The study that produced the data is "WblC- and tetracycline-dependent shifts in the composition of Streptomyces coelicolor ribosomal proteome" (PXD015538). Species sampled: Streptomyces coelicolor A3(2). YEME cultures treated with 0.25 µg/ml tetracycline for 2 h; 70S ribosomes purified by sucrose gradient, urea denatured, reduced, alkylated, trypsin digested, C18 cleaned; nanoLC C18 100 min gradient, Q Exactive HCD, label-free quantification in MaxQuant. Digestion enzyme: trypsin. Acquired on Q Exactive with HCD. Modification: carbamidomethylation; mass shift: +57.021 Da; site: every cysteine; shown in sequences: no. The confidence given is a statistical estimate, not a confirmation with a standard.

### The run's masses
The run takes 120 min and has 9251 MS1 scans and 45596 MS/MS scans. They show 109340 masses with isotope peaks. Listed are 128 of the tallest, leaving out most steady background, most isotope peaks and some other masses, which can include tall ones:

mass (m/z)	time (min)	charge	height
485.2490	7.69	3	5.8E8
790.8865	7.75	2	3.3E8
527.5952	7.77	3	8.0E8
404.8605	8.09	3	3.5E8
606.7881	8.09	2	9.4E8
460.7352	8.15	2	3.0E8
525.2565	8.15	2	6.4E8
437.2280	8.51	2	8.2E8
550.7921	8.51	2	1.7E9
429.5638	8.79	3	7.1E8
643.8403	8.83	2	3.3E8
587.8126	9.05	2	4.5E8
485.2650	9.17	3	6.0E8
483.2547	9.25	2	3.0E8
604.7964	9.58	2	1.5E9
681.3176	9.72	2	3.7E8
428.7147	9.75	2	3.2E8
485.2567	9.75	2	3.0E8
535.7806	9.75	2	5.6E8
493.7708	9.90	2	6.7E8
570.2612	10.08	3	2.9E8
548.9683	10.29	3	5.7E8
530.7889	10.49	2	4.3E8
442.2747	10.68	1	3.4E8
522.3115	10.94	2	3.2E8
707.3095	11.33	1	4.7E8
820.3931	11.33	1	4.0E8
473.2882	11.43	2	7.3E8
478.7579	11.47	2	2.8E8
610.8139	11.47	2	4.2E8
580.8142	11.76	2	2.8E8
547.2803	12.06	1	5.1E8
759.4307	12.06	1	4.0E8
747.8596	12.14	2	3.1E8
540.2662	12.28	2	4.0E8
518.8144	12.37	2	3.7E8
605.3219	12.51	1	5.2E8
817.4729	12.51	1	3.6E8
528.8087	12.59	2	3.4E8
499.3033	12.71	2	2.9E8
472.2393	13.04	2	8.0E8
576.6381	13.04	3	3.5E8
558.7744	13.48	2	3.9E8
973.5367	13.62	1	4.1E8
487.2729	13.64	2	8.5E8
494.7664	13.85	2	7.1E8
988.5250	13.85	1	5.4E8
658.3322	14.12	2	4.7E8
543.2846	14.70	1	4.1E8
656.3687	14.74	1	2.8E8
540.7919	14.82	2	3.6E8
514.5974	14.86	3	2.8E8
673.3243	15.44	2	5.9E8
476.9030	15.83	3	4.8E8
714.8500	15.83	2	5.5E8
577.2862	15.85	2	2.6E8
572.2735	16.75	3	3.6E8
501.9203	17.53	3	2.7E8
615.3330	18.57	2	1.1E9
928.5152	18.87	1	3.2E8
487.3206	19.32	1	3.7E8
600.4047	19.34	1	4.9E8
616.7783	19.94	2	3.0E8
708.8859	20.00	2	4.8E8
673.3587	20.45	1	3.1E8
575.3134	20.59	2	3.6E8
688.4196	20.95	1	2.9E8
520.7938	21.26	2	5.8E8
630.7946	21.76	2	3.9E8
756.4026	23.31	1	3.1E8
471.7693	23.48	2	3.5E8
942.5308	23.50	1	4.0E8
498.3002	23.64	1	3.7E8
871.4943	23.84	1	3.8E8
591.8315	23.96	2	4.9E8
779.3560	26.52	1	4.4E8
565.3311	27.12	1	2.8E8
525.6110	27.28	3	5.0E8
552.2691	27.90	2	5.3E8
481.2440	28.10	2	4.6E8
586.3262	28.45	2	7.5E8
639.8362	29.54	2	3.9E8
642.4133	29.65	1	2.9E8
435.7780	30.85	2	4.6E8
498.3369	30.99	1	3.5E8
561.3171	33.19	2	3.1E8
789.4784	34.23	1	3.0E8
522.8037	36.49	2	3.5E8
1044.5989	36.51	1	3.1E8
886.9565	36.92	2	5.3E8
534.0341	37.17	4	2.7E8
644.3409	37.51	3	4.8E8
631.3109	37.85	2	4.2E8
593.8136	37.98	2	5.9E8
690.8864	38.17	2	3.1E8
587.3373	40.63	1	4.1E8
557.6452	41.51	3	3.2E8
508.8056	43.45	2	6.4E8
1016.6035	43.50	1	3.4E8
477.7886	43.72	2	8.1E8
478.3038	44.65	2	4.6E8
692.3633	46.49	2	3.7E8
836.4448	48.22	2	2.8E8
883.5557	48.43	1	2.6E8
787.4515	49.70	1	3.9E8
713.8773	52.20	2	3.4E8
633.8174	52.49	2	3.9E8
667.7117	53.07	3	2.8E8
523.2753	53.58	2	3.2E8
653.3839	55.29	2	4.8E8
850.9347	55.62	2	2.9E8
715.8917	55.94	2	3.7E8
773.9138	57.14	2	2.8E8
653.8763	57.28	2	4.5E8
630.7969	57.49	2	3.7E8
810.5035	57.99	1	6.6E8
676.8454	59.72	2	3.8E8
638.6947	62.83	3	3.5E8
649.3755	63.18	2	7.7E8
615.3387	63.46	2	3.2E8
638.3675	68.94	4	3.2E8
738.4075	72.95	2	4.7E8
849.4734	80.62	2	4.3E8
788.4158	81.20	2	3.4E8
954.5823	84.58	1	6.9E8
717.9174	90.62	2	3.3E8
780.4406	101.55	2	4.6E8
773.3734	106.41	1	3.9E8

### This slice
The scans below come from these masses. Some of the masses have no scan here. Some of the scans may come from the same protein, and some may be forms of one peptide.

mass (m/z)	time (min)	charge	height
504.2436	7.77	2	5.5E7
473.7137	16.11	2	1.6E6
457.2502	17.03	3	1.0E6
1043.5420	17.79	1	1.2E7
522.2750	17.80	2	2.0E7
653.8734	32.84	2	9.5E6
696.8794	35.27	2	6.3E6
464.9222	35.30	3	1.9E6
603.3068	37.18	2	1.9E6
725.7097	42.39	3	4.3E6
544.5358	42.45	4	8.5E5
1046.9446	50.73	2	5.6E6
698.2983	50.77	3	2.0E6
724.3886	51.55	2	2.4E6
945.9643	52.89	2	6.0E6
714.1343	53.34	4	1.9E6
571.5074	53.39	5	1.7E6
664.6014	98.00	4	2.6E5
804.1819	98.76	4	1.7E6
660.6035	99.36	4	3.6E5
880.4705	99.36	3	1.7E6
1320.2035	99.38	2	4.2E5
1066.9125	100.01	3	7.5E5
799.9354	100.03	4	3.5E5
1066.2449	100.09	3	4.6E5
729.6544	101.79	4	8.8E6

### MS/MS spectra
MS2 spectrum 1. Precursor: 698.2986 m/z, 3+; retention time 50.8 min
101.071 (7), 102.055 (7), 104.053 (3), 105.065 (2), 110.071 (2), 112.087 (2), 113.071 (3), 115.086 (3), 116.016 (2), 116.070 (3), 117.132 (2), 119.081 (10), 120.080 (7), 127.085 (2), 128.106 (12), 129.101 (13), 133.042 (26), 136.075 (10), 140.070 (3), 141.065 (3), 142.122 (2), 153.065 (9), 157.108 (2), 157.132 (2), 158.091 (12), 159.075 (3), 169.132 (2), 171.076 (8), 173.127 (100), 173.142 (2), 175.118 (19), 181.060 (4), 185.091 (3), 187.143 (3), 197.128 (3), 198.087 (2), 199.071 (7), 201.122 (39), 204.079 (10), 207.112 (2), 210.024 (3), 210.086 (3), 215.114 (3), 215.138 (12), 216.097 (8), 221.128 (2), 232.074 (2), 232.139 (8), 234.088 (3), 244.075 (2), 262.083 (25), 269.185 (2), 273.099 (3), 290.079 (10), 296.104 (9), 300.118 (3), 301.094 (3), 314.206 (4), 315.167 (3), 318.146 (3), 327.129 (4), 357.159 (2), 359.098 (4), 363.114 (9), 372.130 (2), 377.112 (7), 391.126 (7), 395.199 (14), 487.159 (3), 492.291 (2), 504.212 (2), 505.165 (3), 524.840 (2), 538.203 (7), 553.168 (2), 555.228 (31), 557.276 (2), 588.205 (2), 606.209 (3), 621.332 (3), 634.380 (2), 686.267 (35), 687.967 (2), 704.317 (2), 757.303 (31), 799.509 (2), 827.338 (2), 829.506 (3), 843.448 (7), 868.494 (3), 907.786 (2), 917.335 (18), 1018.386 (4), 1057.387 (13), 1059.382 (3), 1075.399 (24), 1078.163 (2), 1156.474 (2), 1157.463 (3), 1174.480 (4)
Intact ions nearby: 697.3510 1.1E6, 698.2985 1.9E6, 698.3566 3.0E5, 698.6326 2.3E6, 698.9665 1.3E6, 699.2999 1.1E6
Annotation: {"173.127": "a2", "201.122": "b2", "686.267": "y5", "757.303": "y6", "555.228": "y4", "133.042": "immonium C(cam)", "262.083": "int. TC", "1075.399": "y9", "175.118": "y1", "917.335": "y7", "395.199": "y3", "1057.387": "y9-H2O", "158.091": "y1-NH3", "215.138": "int. LT", "290.079": "int. CE", "136.075": "immonium Y", "204.079": "int. CA-CO", "363.114": "int. CAM", "216.097": "int. SQ", "232.139": "y2", "102.055": "immonium E", "391.126": "int. TCE", "377.112": "int. CES", "101.071": "immonium Q", "538.203": "y9^2", "1018.386": "y8", "314.206": "b3", "1174.480": "y10", "359.098": "int. CES-H2O", "505.165": "int. CESQ", "187.143": "int. LT-CO", "141.065": "int. GT-H2O", "159.075": "int. GT", "197.128": "int. LT-H2O", "215.114": "y2-NH3", "104.053": "immonium M", "234.088": "int. TC-CO", "232.074": "int. CA", "1156.474": "y10-H2O", "198.087": "int. SQ-H2O", "704.317": "b6", "244.075": "int. TC-H2O", "157.108": "y1-H2O", "557.276": "b5-H2O", "112.087": "immonium R-NH3"}
Possible identities:
1. SILTCESQVGTCAMCYGR 99%

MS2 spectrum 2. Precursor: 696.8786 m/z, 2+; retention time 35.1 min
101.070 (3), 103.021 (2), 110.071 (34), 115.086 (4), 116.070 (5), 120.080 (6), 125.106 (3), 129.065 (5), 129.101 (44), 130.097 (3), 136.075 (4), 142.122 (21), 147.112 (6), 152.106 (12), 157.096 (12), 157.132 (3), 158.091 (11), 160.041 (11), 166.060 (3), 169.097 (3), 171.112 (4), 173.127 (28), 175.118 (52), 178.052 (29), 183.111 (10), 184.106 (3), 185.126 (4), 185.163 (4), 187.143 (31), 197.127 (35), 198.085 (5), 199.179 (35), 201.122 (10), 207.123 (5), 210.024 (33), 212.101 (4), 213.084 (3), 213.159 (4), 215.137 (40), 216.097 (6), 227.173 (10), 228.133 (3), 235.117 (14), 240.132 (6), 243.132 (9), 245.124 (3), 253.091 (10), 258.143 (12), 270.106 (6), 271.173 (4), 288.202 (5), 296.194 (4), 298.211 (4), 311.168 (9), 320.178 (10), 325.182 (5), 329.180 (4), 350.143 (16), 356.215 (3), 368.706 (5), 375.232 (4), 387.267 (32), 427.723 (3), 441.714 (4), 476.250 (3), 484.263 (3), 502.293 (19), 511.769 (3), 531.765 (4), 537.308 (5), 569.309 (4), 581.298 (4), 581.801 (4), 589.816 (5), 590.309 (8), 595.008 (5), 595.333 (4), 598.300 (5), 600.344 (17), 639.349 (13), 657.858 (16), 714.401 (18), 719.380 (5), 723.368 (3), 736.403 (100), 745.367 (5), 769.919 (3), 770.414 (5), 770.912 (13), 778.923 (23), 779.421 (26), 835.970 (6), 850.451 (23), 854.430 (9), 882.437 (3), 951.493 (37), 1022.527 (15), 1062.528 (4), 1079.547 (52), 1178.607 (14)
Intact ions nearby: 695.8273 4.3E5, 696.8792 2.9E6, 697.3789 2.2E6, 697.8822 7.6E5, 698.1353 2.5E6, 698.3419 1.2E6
Annotation: {"736.403": "y6", "1079.547": "y10", "175.118": "y1", "129.101": "int. VG-CO", "215.137": "b2", "951.493": "y8", "197.127": "b2-H2O", "110.071": "immonium H", "387.267": "y3", "187.143": "a2", "173.127": "int. TV-CO", "850.451": "y7", "502.293": "y4", "350.143": "int. PHD", "1022.527": "y9", "1178.607": "y11", "235.117": "int. PH", "639.349": "y5", "157.096": "int. VG", "258.143": "int. TVG", "158.091": "y1-NH3", "253.091": "int. HD", "183.111": "int. TV-H2O", "201.122": "int. TV", "240.132": "int. TVG-H2O", "216.097": "int. TN", "368.706": "y6^2", "719.380": "y6-NH3", "589.816": "y11^2", "207.123": "int. PH-CO", "129.065": "int. GA", "288.202": "y2", "198.085": "int. TN-H2O", "271.173": "y2-NH3", "185.163": "int. VL-CO", "329.180": "int. TVGA", "296.194": "b3-H2O", "531.765": "y10-NH3^2", "581.801": "y11-NH3^2 iso1", "213.159": "int. VL", "1062.528": "y10-NH3", "212.101": "int. NP", "581.298": "y11-NH3^2", "101.070": "int. GA-CO", "511.769": "y9^2", "184.106": "int. NP-CO", "476.250": "y8^2", "228.133": "int. VGA"}
Possible identities:
1. LTVGATNPHDVLR 99%

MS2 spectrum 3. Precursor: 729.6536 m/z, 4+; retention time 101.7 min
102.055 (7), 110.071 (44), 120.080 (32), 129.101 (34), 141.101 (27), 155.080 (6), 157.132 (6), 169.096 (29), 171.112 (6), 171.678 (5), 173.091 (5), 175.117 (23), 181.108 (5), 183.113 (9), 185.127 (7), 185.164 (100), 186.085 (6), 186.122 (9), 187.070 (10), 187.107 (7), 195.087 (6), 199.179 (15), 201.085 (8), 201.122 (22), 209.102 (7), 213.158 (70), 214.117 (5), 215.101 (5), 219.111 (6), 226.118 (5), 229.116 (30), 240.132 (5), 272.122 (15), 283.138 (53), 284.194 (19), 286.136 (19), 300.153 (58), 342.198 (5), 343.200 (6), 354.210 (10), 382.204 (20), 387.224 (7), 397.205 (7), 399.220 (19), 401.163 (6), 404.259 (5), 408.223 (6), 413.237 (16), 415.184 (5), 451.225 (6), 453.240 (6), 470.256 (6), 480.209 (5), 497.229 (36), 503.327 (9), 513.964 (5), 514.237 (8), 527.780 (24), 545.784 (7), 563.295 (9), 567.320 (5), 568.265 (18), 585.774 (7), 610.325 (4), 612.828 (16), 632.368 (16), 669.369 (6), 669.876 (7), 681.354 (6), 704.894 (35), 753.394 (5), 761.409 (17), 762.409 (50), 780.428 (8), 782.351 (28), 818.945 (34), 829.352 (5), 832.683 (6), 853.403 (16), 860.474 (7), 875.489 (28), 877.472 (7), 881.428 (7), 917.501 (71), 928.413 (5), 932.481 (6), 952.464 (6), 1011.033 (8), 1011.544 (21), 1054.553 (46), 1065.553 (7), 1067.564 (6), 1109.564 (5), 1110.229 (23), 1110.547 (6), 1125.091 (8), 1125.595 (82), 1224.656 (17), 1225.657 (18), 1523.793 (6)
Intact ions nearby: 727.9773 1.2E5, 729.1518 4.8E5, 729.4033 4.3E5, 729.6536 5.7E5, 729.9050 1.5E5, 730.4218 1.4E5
Annotation: {"185.164": "a2", "1125.595": "y10", "917.501": "y8", "213.158": "b2", "300.153": "int. IDA", "283.138": "int. PAN", "762.409": "y14^2", "1054.553": "y9", "110.071": "immonium H", "497.229": "int. PANVD", "704.894": "y13^2", "818.945": "y15^2", "229.116": "int. DL", "169.096": "int. AP", "875.489": "y16^2", "141.101": "int. AP-CO", "527.780": "y9^2", "175.117": "y1", "201.122": "int. DL-CO", "382.204": "int. PANV", "284.194": "b3", "399.220": "int. DALV", "286.136": "int. DLG", "1225.657": "y11 iso1", "1224.656": "y11", "761.409": "y6", "413.237": "int. LIDA", "612.828": "y11^2", "632.368": "y5", "272.122": "int. GDV", "187.070": "int. DA", "503.327": "y4", "563.295": "y10^2", "186.122": "int. NV-CO", "1011.033": "y19^2", "1125.091": "y21^2", "780.428": "b8", "209.102": "int. AH", "860.474": "y7", "877.472": "y25^3", "669.876": "y12^2 iso1", "387.224": "y3-NH3", "1065.553": "b11", "185.127": "int. IA", "102.055": "immonium E", "187.107": "int. VD-CO", "401.163": "int. DLGD", "470.256": "y13^3", "1523.793": "y14", "186.085": "int. AN", "171.112": "int. LG", "195.087": "int. HG", "157.132": "int. IA-CO", "669.369": "y12^2", "214.117": "int. NV", "753.394": "y14-H2O^2", "404.259": "y3", "240.132": "int. APA", "342.198": "int. LID", "215.101": "int. VD", "181.108": "int. AH-CO"}
Possible identities:
1. VIAPANVDLGDVLIDALVAHGVEEVKTR picked at isotope +2 99%

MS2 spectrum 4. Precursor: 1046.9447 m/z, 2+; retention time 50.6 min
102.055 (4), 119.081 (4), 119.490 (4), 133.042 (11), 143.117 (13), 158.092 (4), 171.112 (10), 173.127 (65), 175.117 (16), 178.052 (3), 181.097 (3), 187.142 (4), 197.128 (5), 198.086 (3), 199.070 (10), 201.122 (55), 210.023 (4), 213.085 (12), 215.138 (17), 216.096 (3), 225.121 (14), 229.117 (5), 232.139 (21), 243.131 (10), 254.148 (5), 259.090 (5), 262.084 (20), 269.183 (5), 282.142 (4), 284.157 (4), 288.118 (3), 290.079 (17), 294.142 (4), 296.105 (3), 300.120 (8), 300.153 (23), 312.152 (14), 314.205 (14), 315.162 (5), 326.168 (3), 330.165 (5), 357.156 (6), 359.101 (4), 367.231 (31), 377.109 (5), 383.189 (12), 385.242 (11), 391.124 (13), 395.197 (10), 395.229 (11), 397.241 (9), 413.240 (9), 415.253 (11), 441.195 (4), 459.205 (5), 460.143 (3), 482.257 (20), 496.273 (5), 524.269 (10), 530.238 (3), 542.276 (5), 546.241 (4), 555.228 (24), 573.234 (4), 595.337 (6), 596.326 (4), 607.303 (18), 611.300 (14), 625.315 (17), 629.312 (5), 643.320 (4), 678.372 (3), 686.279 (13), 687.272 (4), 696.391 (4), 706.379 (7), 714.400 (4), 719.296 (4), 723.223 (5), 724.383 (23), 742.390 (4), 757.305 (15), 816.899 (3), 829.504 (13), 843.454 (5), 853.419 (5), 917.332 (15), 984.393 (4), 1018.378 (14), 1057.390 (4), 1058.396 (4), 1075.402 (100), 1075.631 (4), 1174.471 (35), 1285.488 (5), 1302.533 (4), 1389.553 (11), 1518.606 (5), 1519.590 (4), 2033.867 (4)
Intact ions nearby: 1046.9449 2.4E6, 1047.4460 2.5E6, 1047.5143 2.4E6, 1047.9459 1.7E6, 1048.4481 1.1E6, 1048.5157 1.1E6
The same neutral mass as scan 1, at another charge and at about the same time. Recurring here: that scan's y3, y4, y5, y6, y7, y8, y9 and y10.
Annotation: {"1075.402": "y9", "173.127": "a2", "201.122": "b2", "1174.471": "y10", "555.228": "y4", "232.139": "y2", "262.084": "int. TC", "290.079": "int. CE", "215.138": "int. LT", "175.117": "y1", "757.305": "y6", "917.332": "y7", "314.205": "b3", "1018.378": "y8", "391.124": "int. TCE", "686.279": "y5", "133.042": "immonium C(cam)", "1389.553": "y12", "415.253": "b4", "395.197": "y3", "397.241": "b4-H2O", "197.128": "int. LT-H2O", "1518.606": "y13", "377.109": "int. CES", "315.162": "int. SQV", "1285.488": "y11-NH3", "1302.533": "y11", "1058.396": "y9-H2O iso1", "102.055": "immonium E", "187.142": "int. LT-CO", "158.092": "y1-NH3", "359.101": "int. CES-H2O", "1057.390": "y9-H2O", "216.096": "int. SQ", "198.086": "int. SQ-H2O"}
Possible identities:
1. SILTCESQVGTCAMCYGR 99%

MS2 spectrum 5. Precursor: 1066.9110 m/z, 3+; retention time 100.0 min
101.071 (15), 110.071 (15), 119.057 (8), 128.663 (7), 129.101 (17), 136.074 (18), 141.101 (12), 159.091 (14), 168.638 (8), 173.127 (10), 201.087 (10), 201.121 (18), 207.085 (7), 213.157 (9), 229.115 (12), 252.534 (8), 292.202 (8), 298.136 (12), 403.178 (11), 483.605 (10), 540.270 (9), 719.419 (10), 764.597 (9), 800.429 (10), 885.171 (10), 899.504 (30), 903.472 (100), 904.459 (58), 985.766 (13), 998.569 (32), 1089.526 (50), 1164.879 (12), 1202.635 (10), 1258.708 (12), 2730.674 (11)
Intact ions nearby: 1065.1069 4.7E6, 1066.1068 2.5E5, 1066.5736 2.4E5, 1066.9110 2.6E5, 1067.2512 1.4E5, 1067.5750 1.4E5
Annotation: {"903.472": "y8", "1089.526": "y10", "998.569": "b10", "201.121": "b2", "101.071": "immonium Q", "173.127": "a2", "1202.635": "y11"}
Possible identities:
1. SLATGKLVDIGEAVGIIAAQSIGEPGTQLTMR picked at isotope +2 60%

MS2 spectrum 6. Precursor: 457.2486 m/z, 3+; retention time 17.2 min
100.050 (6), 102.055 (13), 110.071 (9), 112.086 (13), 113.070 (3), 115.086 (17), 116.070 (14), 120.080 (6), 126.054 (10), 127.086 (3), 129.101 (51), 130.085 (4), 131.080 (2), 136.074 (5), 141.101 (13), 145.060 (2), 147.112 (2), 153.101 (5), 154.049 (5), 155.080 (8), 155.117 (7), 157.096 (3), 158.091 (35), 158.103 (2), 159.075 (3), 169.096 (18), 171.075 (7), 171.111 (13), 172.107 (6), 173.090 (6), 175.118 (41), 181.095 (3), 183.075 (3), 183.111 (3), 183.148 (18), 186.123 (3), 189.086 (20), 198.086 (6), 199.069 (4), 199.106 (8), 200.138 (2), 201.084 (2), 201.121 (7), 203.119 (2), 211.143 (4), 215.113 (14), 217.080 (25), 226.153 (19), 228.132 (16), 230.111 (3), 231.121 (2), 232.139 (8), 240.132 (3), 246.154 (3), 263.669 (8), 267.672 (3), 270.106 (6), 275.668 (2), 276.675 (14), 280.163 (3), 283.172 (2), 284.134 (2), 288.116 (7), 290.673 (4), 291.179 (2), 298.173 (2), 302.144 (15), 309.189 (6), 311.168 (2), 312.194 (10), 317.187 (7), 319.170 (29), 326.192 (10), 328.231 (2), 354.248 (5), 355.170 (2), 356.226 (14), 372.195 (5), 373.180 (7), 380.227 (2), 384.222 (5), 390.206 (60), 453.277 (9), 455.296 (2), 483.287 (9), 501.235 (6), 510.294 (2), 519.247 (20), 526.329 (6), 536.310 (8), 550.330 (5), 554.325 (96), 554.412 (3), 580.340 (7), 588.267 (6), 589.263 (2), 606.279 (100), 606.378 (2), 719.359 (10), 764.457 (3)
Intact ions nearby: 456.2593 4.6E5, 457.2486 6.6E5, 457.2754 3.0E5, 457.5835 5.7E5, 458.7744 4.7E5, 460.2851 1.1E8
Annotation: {"606.279": "y6", "554.325": "b6", "390.206": "y4", "129.101": "int. GV-CO", "175.118": "y1", "158.091": "y1-NH3", "319.170": "y3", "217.080": "int. SE", "519.247": "y5", "189.086": "int. SE-CO", "226.153": "int. PK", "183.148": "int. PI-CO", "169.096": "int. AP", "228.132": "int. GVA", "302.144": "y3-NH3", "356.226": "a4", "215.113": "y2-NH3", "102.055": "immonium E", "171.111": "a2", "112.086": "immonium R-NH3", "141.101": "int. AP-CO", "326.192": "b7^2", "719.359": "y7", "453.277": "int. PKGVA", "483.287": "b5", "536.310": "b6-H2O", "199.106": "b2", "232.139": "y2", "288.116": "int. SEA", "317.187": "b7-H2O^2", "201.121": "int. IS", "373.180": "y4-NH3", "501.235": "y5-H2O", "173.090": "int. EA-CO", "526.329": "a6", "588.267": "y6-H2O", "309.189": "b3-H2O", "270.106": "int. SEA-H2O", "372.195": "y4-H2O", "550.330": "int. PKGVAP", "384.222": "b4", "199.069": "int. SE-H2O", "211.143": "int. PI", "183.111": "int. IS-H2O", "186.123": "int. KG", "159.075": "int. AS", "157.096": "int. GV", "280.163": "int. PIS-H2O", "181.095": "b2-H2O", "764.457": "b8", "183.075": "int. EA-H2O", "145.060": "int. SG", "131.080": "int. AS-CO", "298.173": "int. PIS", "455.296": "a5", "201.084": "int. EA", "283.172": "int. PKG"}
Possible identities:
1. TPKGVAPISEASGR 99%

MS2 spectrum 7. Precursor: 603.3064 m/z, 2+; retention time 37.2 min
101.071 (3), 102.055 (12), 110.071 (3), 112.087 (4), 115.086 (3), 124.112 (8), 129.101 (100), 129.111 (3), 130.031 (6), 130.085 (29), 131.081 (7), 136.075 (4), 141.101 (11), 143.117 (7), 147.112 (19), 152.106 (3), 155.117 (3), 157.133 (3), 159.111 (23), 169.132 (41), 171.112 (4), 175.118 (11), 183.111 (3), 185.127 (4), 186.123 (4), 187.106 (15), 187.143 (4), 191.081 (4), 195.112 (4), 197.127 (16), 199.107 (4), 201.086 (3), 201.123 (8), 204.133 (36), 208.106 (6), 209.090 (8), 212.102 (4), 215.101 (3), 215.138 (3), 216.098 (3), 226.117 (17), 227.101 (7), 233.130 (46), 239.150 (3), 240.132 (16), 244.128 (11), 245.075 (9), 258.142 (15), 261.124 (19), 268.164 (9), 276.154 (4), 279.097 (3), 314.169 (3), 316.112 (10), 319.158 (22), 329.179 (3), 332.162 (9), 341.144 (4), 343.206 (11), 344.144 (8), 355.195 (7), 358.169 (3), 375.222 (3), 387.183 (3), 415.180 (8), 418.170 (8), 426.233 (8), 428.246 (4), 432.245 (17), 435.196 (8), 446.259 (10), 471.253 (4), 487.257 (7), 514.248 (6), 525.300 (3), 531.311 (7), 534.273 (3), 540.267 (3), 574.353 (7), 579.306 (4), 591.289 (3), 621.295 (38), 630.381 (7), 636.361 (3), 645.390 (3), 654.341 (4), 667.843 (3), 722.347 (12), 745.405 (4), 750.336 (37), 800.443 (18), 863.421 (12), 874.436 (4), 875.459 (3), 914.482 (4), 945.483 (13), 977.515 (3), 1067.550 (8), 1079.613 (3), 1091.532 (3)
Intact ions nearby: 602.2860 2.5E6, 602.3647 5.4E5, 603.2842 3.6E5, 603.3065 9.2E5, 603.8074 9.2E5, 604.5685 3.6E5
Annotation: {"129.101": "y1-H2O", "233.130": "a2", "204.133": "y2", "130.085": "y1-NH3", "319.158": "y3", "261.124": "b2", "147.112": "y1", "432.245": "y4", "197.127": "b2-CH4SO", "187.106": "y2-NH3", "945.483": "y9", "102.055": "immonium E", "316.112": "int. AED", "268.164": "b3-CH4SO", "332.162": "b3", "415.180": "int. AEDV", "344.144": "int. EDV", "531.311": "y5", "630.381": "y6", "874.436": "y8", "745.405": "y7", "186.123": "y2-H2O", "314.169": "int. LAE"}
Possible identities:
1. M(+15.99)LAEDVVIDGK 99%

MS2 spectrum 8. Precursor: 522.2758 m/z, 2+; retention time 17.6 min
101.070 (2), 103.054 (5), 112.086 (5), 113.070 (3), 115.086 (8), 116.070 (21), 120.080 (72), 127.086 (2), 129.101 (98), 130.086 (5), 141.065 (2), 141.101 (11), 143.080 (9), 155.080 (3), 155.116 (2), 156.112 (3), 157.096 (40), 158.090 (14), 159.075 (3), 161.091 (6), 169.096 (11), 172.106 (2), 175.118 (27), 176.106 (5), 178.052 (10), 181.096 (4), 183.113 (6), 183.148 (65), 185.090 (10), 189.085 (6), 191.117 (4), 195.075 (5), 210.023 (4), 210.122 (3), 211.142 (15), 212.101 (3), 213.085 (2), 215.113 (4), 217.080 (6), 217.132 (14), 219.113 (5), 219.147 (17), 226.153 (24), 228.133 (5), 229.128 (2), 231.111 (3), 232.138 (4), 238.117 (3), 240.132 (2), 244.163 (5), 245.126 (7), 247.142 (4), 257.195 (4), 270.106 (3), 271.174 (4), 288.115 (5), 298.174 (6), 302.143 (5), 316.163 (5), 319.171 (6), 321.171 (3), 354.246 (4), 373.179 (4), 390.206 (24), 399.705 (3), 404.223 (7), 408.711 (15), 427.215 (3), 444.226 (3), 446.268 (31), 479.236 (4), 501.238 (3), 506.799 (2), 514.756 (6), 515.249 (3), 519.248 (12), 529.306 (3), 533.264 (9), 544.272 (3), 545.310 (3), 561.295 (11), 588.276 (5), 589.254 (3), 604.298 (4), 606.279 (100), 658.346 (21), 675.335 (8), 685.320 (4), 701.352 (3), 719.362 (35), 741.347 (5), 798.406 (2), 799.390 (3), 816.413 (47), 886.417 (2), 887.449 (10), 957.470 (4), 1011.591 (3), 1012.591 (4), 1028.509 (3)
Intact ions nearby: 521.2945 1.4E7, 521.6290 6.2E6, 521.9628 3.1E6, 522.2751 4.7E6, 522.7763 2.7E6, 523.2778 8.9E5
Relative to scan 6, this peptide measures about 326.19 Da lighter. The peaks in common include that scan's y1, y2, y3, y4, y5, y6 and y7. Shifted by that mass: scan 6's b5 to 157.096 (b2 here), b6 to 228.133 (b3 here).
Annotation: {"606.279": "y6", "129.101": "a2", "183.148": "int. PI-CO", "816.413": "y8", "157.096": "b2", "719.362": "y7", "175.118": "y1", "390.206": "y4", "211.142": "int. PI", "408.711": "y8^2", "158.090": "y1-NH3", "519.248": "y5", "169.096": "int. AP", "141.101": "int. AP-CO", "887.449": "y9", "217.080": "int. SE", "319.171": "y3", "189.085": "int. SE-CO", "298.174": "int. PIS", "302.143": "y3-NH3", "288.115": "int. SEA", "112.086": "immonium R-NH3", "228.133": "b3", "215.113": "y2-NH3", "232.138": "y2", "373.179": "y4-NH3", "210.122": "b3-H2O", "399.705": "y8-H2O^2", "159.075": "int. AS", "589.254": "y6-NH3", "701.352": "y7-H2O", "501.238": "y5-H2O", "427.215": "int. PISE", "799.390": "y8-NH3", "270.106": "int. SEA-H2O", "444.226": "y9^2", "141.065": "int. AS-H2O", "798.406": "y8-H2O"}
Possible identities:
1. GVAPISEASGR 99%

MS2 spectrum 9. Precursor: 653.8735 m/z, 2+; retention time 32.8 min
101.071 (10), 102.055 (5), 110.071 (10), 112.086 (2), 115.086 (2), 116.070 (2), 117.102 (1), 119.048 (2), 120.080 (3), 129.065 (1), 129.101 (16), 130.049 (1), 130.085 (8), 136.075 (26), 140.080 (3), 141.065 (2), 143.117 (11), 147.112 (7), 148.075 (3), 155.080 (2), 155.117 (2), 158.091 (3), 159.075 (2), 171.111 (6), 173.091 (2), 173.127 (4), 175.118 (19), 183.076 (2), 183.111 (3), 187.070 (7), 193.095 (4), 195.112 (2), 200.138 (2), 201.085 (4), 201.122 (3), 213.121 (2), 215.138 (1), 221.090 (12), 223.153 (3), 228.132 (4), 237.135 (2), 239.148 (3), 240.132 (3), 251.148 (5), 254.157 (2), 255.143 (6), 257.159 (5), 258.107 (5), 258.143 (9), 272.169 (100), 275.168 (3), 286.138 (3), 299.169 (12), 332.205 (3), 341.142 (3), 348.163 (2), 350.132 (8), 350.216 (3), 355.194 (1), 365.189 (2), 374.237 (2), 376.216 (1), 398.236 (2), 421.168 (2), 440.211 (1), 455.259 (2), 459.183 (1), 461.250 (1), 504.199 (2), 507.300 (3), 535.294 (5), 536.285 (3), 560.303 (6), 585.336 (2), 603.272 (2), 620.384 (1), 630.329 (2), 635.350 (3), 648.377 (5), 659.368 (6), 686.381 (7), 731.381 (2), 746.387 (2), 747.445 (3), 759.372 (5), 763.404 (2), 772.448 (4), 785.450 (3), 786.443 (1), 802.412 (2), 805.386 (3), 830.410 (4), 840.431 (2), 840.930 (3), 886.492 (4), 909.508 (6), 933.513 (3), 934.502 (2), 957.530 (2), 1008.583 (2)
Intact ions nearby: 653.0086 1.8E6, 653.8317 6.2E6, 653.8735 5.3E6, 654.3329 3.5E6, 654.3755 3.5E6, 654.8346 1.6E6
Annotation: {"129.101": "y1-H2O", "299.169": "b3", "143.117": "a2", "110.071": "immonium H", "101.071": "immonium Q", "258.143": "y2-NH3", "130.085": "y1-NH3", "147.112": "y1", "909.508": "y8", "171.111": "b2", "659.368": "y6", "560.303": "y5", "102.055": "immonium E", "257.159": "y2-H2O", "648.377": "b6", "535.294": "b5", "772.448": "y7", "275.168": "y2", "350.216": "int. VHL", "286.138": "int. VGE", "933.513": "b9", "507.300": "a5", "747.445": "b7", "455.259": "y8^2", "374.237": "y3", "1008.583": "y9", "365.189": "int. QVH", "398.236": "b4", "620.384": "a6"}
Possible identities:
1. AVQVHLVGEVQK 99%
Further peaks fit a co-eluting peptide: YGEATVTVVDPR (2+), giving y1 175.118, b2 221.090, y2 272.169, b3 350.132, b4 421.168, y6 686.381, y7 785.450, y8 886.492, y9 957.530

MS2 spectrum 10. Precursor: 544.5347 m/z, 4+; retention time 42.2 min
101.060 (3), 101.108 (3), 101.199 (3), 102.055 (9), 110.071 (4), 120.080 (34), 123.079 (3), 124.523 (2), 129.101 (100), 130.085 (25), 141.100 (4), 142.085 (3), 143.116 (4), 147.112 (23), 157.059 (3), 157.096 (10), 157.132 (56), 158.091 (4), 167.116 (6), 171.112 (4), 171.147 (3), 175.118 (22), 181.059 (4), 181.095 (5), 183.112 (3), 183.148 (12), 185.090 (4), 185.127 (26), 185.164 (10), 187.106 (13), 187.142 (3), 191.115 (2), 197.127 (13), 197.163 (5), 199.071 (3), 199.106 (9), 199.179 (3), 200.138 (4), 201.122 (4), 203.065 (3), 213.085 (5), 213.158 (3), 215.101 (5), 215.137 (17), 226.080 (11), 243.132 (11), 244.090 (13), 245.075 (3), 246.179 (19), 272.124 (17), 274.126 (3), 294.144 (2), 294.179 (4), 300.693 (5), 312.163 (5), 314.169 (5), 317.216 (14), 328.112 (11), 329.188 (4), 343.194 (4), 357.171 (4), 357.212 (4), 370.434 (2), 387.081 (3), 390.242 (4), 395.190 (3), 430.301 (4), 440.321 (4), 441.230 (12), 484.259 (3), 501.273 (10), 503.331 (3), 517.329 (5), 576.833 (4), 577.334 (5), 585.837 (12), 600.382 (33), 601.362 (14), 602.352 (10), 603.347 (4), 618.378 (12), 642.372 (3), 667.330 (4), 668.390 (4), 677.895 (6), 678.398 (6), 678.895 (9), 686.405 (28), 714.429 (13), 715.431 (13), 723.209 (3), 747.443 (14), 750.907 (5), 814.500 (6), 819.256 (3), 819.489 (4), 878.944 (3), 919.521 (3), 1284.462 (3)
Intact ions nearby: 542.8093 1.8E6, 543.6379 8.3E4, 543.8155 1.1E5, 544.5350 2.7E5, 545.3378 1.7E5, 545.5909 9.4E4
Annotation: {"120.080": "immonium F", "600.382": "y5", "175.118": "y1", "747.443": "y6", "102.055": "immonium E", "300.693": "y5^2", "158.091": "y1-NH3", "440.321": "b4", "390.242": "y3", "919.521": "y8", "503.331": "y4", "101.108": "a1"}
Possible identities:
1. KIVVTPDDGSDETAFPISKR 90%

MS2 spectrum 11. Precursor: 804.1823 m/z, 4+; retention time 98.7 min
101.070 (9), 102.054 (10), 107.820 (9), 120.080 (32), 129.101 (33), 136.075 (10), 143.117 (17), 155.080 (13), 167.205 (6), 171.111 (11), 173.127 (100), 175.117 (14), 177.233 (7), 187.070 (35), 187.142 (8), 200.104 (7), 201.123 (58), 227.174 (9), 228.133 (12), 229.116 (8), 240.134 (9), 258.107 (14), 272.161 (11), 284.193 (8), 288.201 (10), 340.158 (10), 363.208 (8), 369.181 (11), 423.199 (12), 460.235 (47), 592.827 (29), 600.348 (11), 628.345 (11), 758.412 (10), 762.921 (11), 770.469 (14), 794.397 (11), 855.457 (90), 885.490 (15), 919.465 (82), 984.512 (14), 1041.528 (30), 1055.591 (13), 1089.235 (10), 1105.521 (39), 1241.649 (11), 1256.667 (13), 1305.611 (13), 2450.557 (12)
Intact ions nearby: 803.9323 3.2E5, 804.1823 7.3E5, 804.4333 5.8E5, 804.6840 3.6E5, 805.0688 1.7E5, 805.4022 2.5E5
Annotation: {"173.127": "a2", "855.457": "y8-CH4SO", "919.465": "y8", "201.123": "b2", "460.235": "y8^2", "1105.521": "y10", "187.070": "int. GE", "1041.528": "y10-CH4SO", "592.827": "b12^2", "143.117": "int. IG-CO", "885.490": "b9", "770.469": "b8", "175.117": "y1", "258.107": "int. GEA", "1055.591": "b11", "155.080": "int. PG", "1305.611": "y12", "228.133": "int. AVG", "423.199": "y3", "762.921": "b16^2", "171.111": "int. IG", "628.345": "b13^2", "272.161": "b3", "758.412": "y7-CH4SO", "102.054": "immonium E", "227.174": "int. II", "101.070": "immonium Q", "284.193": "int. GII", "229.116": "int. DI"}
Possible identities:
1. SLATGKLVDIGEAVGIIAAQSIGEPGTQLTM(+15.99)R picked at isotope +1 85%

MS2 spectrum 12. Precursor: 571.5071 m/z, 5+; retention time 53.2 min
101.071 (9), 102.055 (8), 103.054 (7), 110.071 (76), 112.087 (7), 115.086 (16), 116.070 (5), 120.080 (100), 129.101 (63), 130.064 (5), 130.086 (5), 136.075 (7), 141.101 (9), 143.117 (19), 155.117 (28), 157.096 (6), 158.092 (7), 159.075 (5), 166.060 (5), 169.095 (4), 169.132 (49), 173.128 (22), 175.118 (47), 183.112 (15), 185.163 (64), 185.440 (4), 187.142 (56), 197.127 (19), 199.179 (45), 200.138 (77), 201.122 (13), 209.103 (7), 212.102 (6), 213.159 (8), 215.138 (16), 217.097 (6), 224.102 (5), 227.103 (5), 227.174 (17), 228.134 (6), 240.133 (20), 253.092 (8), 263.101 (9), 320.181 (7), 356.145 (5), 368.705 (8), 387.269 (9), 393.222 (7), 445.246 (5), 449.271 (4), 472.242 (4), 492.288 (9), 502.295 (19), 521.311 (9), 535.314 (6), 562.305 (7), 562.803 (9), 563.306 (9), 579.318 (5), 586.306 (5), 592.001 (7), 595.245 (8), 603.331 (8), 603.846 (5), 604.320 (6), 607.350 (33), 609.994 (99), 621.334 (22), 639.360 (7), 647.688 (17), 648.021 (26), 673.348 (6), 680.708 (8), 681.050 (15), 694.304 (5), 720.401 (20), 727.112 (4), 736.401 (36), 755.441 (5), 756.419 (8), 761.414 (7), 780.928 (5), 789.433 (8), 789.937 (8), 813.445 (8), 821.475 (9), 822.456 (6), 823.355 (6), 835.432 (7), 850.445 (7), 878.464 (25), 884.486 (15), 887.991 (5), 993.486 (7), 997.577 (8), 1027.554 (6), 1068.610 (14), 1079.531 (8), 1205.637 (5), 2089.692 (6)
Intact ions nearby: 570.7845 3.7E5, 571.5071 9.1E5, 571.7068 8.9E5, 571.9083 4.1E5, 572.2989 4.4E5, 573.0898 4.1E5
Against scan 2, this peptide measures about 1460.76 Da heavier. The peaks in common include that scan's y1, y3, y4, y5, y6, y6^2 and y7.
Annotation: {"110.071": "immonium H", "175.118": "y1", "199.179": "a2", "736.401": "y6", "621.334": "y5-H2O", "502.295": "y4", "227.174": "b2", "387.269": "y3", "101.071": "immonium Q", "368.705": "y6^2", "102.055": "immonium E", "320.181": "y5^2", "158.092": "y1-NH3", "639.360": "y5", "850.445": "y7", "112.087": "immonium R-NH3", "228.134": "int. VGA", "887.991": "b17^2"}
Possible identities:
1. LLVGEGDHVEVGQKLTVGATNPHDVLR 90%
Further peaks fit a co-eluting peptide: FDGTVEVAFR (2+), giving b2 263.101, y3 393.222, y4 492.288, y6 720.401, y8 878.464

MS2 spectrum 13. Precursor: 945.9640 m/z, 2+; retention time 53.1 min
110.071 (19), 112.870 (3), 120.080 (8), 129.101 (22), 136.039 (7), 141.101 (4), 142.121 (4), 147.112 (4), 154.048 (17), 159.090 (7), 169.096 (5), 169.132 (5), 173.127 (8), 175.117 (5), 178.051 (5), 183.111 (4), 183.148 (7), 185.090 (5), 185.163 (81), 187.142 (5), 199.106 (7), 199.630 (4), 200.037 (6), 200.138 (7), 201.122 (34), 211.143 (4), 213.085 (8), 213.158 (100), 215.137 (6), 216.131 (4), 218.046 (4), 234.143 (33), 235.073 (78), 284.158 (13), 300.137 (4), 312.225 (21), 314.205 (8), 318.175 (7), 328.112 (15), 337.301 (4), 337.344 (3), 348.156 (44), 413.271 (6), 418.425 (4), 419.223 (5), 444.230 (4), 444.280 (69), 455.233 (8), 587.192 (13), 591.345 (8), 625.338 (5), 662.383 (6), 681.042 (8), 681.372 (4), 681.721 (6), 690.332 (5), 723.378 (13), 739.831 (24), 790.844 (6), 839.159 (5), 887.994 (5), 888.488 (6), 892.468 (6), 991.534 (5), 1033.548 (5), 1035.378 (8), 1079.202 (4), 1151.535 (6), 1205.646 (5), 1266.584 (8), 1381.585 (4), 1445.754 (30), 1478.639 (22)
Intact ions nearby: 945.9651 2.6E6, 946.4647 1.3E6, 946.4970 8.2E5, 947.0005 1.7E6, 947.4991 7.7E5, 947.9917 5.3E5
Annotation: {"213.158": "b2", "185.163": "a2", "444.280": "y4", "201.122": "int. VT", "234.143": "y2", "739.831": "y14^2", "129.101": "y1-H2O", "1478.639": "y14", "312.225": "b3", "328.112": "int. PDD", "587.192": "int. PDDGSD", "213.085": "int. PD", "120.080": "immonium F", "591.345": "y5", "1266.584": "y12", "173.127": "int. VT-CO", "199.106": "int. TP", "183.148": "int. PI-CO", "892.468": "y8", "413.271": "b4", "1151.535": "y11", "662.383": "y6", "185.090": "int. PD-CO", "216.131": "y2-H2O", "1381.585": "y13", "147.112": "y1", "211.143": "int. PI", "183.111": "int. VT-H2O"}
Possible identities:
1. IVVTPDDGSDETAFPISK 99%
Further peaks fit a co-eluting peptide: SM(+15.99)IVPAMLGHTIAVHNGK (2+), giving b2 235.073, y3 318.175, b3 348.156, y4 455.233, y6 625.338, y10 1033.548, y14 1445.754

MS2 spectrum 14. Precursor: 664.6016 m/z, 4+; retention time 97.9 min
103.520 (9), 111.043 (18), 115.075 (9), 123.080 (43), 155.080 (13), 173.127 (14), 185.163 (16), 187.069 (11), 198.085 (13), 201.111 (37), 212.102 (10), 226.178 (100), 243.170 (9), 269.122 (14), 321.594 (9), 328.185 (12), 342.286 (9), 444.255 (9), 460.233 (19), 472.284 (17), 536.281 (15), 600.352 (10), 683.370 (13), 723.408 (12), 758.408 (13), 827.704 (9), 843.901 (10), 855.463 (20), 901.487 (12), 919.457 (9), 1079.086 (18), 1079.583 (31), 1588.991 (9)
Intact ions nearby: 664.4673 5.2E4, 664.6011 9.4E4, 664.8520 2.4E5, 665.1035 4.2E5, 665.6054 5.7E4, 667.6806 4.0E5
Annotation: {"855.463": "y8-CH4SO", "460.233": "y8^2", "472.284": "y4-CH4SO", "185.163": "a2", "536.281": "y4", "758.408": "y7-CH4SO", "328.185": "b3", "901.487": "y17^2", "212.102": "y3^2", "919.457": "y8"}
Possible identities:
1. LVDIGEAVGIIAAQSIGEPGTQLTM(+15.99)R 60%

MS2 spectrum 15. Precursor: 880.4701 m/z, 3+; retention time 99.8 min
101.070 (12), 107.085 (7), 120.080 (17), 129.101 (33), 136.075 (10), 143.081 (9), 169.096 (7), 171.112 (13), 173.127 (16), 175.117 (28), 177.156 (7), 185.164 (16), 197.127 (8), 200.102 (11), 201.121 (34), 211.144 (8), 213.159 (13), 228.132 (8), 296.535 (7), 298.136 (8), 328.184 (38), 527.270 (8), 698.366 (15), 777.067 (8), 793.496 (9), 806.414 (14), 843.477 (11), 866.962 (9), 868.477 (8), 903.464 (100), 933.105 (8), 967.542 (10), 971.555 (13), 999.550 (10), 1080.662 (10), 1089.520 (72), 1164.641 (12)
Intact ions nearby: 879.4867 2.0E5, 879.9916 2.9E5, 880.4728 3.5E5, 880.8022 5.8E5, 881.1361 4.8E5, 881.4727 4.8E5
Annotation: {"903.464": "y8", "1089.520": "y10", "328.184": "b3", "201.121": "int. SI", "175.117": "y1", "173.127": "int. SI-CO", "185.164": "a2", "698.366": "b7", "806.414": "y7", "171.112": "int. IG", "213.159": "b2", "101.070": "immonium Q", "200.102": "int. AQ", "967.542": "b10", "143.081": "int. AA", "228.132": "int. AVG"}
Possible identities:
1. LVDIGEAVGIIAAQSIGEPGTQLTMR 90%

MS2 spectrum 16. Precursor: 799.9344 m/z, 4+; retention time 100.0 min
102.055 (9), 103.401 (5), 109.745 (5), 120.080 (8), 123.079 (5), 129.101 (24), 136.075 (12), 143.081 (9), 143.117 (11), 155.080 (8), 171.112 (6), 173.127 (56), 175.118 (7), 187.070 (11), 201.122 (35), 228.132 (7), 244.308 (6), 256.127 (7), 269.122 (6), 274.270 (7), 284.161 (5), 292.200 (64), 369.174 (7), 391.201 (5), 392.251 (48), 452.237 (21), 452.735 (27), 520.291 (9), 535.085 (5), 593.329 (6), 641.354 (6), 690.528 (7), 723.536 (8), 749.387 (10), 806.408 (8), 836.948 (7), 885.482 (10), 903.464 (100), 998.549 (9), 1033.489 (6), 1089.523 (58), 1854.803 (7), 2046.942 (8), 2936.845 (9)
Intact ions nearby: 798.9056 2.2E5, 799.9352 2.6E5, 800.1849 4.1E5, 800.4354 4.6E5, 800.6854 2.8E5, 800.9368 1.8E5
Compared with scan 15, this peptide measures about 557.32 Da heavier. Shared peaks include that scan's y1, y7, y8 and y10.
Annotation: {"903.464": "y8", "1089.523": "y10", "173.127": "a2", "201.122": "b2", "452.237": "y8^2", "143.117": "int. IG-CO", "187.070": "int. GE", "749.387": "y6", "885.482": "b9", "520.291": "y4", "998.549": "y20-NH3^2", "143.081": "int. AA", "102.055": "immonium E", "155.080": "int. PG", "806.408": "y7", "228.132": "int. AVG", "175.118": "y1", "256.127": "int. PGT", "836.948": "y16^2", "171.112": "int. IG"}
Possible identities:
1. SLATGKLVDIGEAVGIIAAQSIGEPGTQLTMR 90%

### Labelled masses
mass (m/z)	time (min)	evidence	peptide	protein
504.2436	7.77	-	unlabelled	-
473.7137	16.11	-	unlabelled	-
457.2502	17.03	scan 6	TPKGVAPISEASGR	rpoC
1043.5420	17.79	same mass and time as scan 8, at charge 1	GVAPISEASGR	rpoC
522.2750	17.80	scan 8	GVAPISEASGR	rpoC
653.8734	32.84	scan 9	AVQVHLVGEVQK	rpoC
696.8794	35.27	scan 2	LTVGATNPHDVLR	rpoC
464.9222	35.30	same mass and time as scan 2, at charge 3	LTVGATNPHDVLR	rpoC
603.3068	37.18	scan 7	M(+15.99)LAEDVVIDGK	rpoC
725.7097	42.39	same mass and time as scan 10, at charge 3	KIVVTPDDGSDETAFPISKR	rpoC
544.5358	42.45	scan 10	KIVVTPDDGSDETAFPISKR	rpoC
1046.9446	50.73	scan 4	SILTCESQVGTCAMCYGR	rpoC
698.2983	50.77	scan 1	SILTCESQVGTCAMCYGR	rpoC
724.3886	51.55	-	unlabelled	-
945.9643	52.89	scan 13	IVVTPDDGSDETAFPISK	rpoC
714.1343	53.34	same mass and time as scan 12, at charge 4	LLVGEGDHVEVGQKLTVGATNPHDVLR	rpoC
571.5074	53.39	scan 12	LLVGEGDHVEVGQKLTVGATNPHDVLR	rpoC
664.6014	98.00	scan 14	LVDIGEAVGIIAAQSIGEPGTQLTM(+15.99)R (uncertain)	rpoC, if the peptide is right
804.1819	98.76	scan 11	SLATGKLVDIGEAVGIIAAQSIGEPGTQLTM(+15.99)R picked at isotope +1	rpoC
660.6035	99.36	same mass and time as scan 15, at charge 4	LVDIGEAVGIIAAQSIGEPGTQLTMR	rpoC
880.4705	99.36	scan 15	LVDIGEAVGIIAAQSIGEPGTQLTMR	rpoC
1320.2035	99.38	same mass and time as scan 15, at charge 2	LVDIGEAVGIIAAQSIGEPGTQLTMR	rpoC
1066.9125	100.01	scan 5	SLATGKLVDIGEAVGIIAAQSIGEPGTQLTMR picked at isotope +2 (uncertain)	rpoC, if the peptide is right
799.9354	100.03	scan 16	SLATGKLVDIGEAVGIIAAQSIGEPGTQLTMR	rpoC
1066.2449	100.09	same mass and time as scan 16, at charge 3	SLATGKLVDIGEAVGIIAAQSIGEPGTQLTMR	rpoC
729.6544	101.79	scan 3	VIAPANVDLGDVLIDALVAHGVEEVKTR picked at isotope +2	rpoC

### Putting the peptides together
- Scans 1, 2, 3, 4, 6, 7, 8, 9, 10, 11, 12, 13, 15 and 16: 12 peptides of DNA-directed RNA polymerase subunit beta' (rpoC, Q8CJT1). These scans cover residues 919-1007, 1034-1047, 1058-1077, 1080-1106 and 1112-1123 of its 1299 residues. Scans 5 and 14 may belong here too.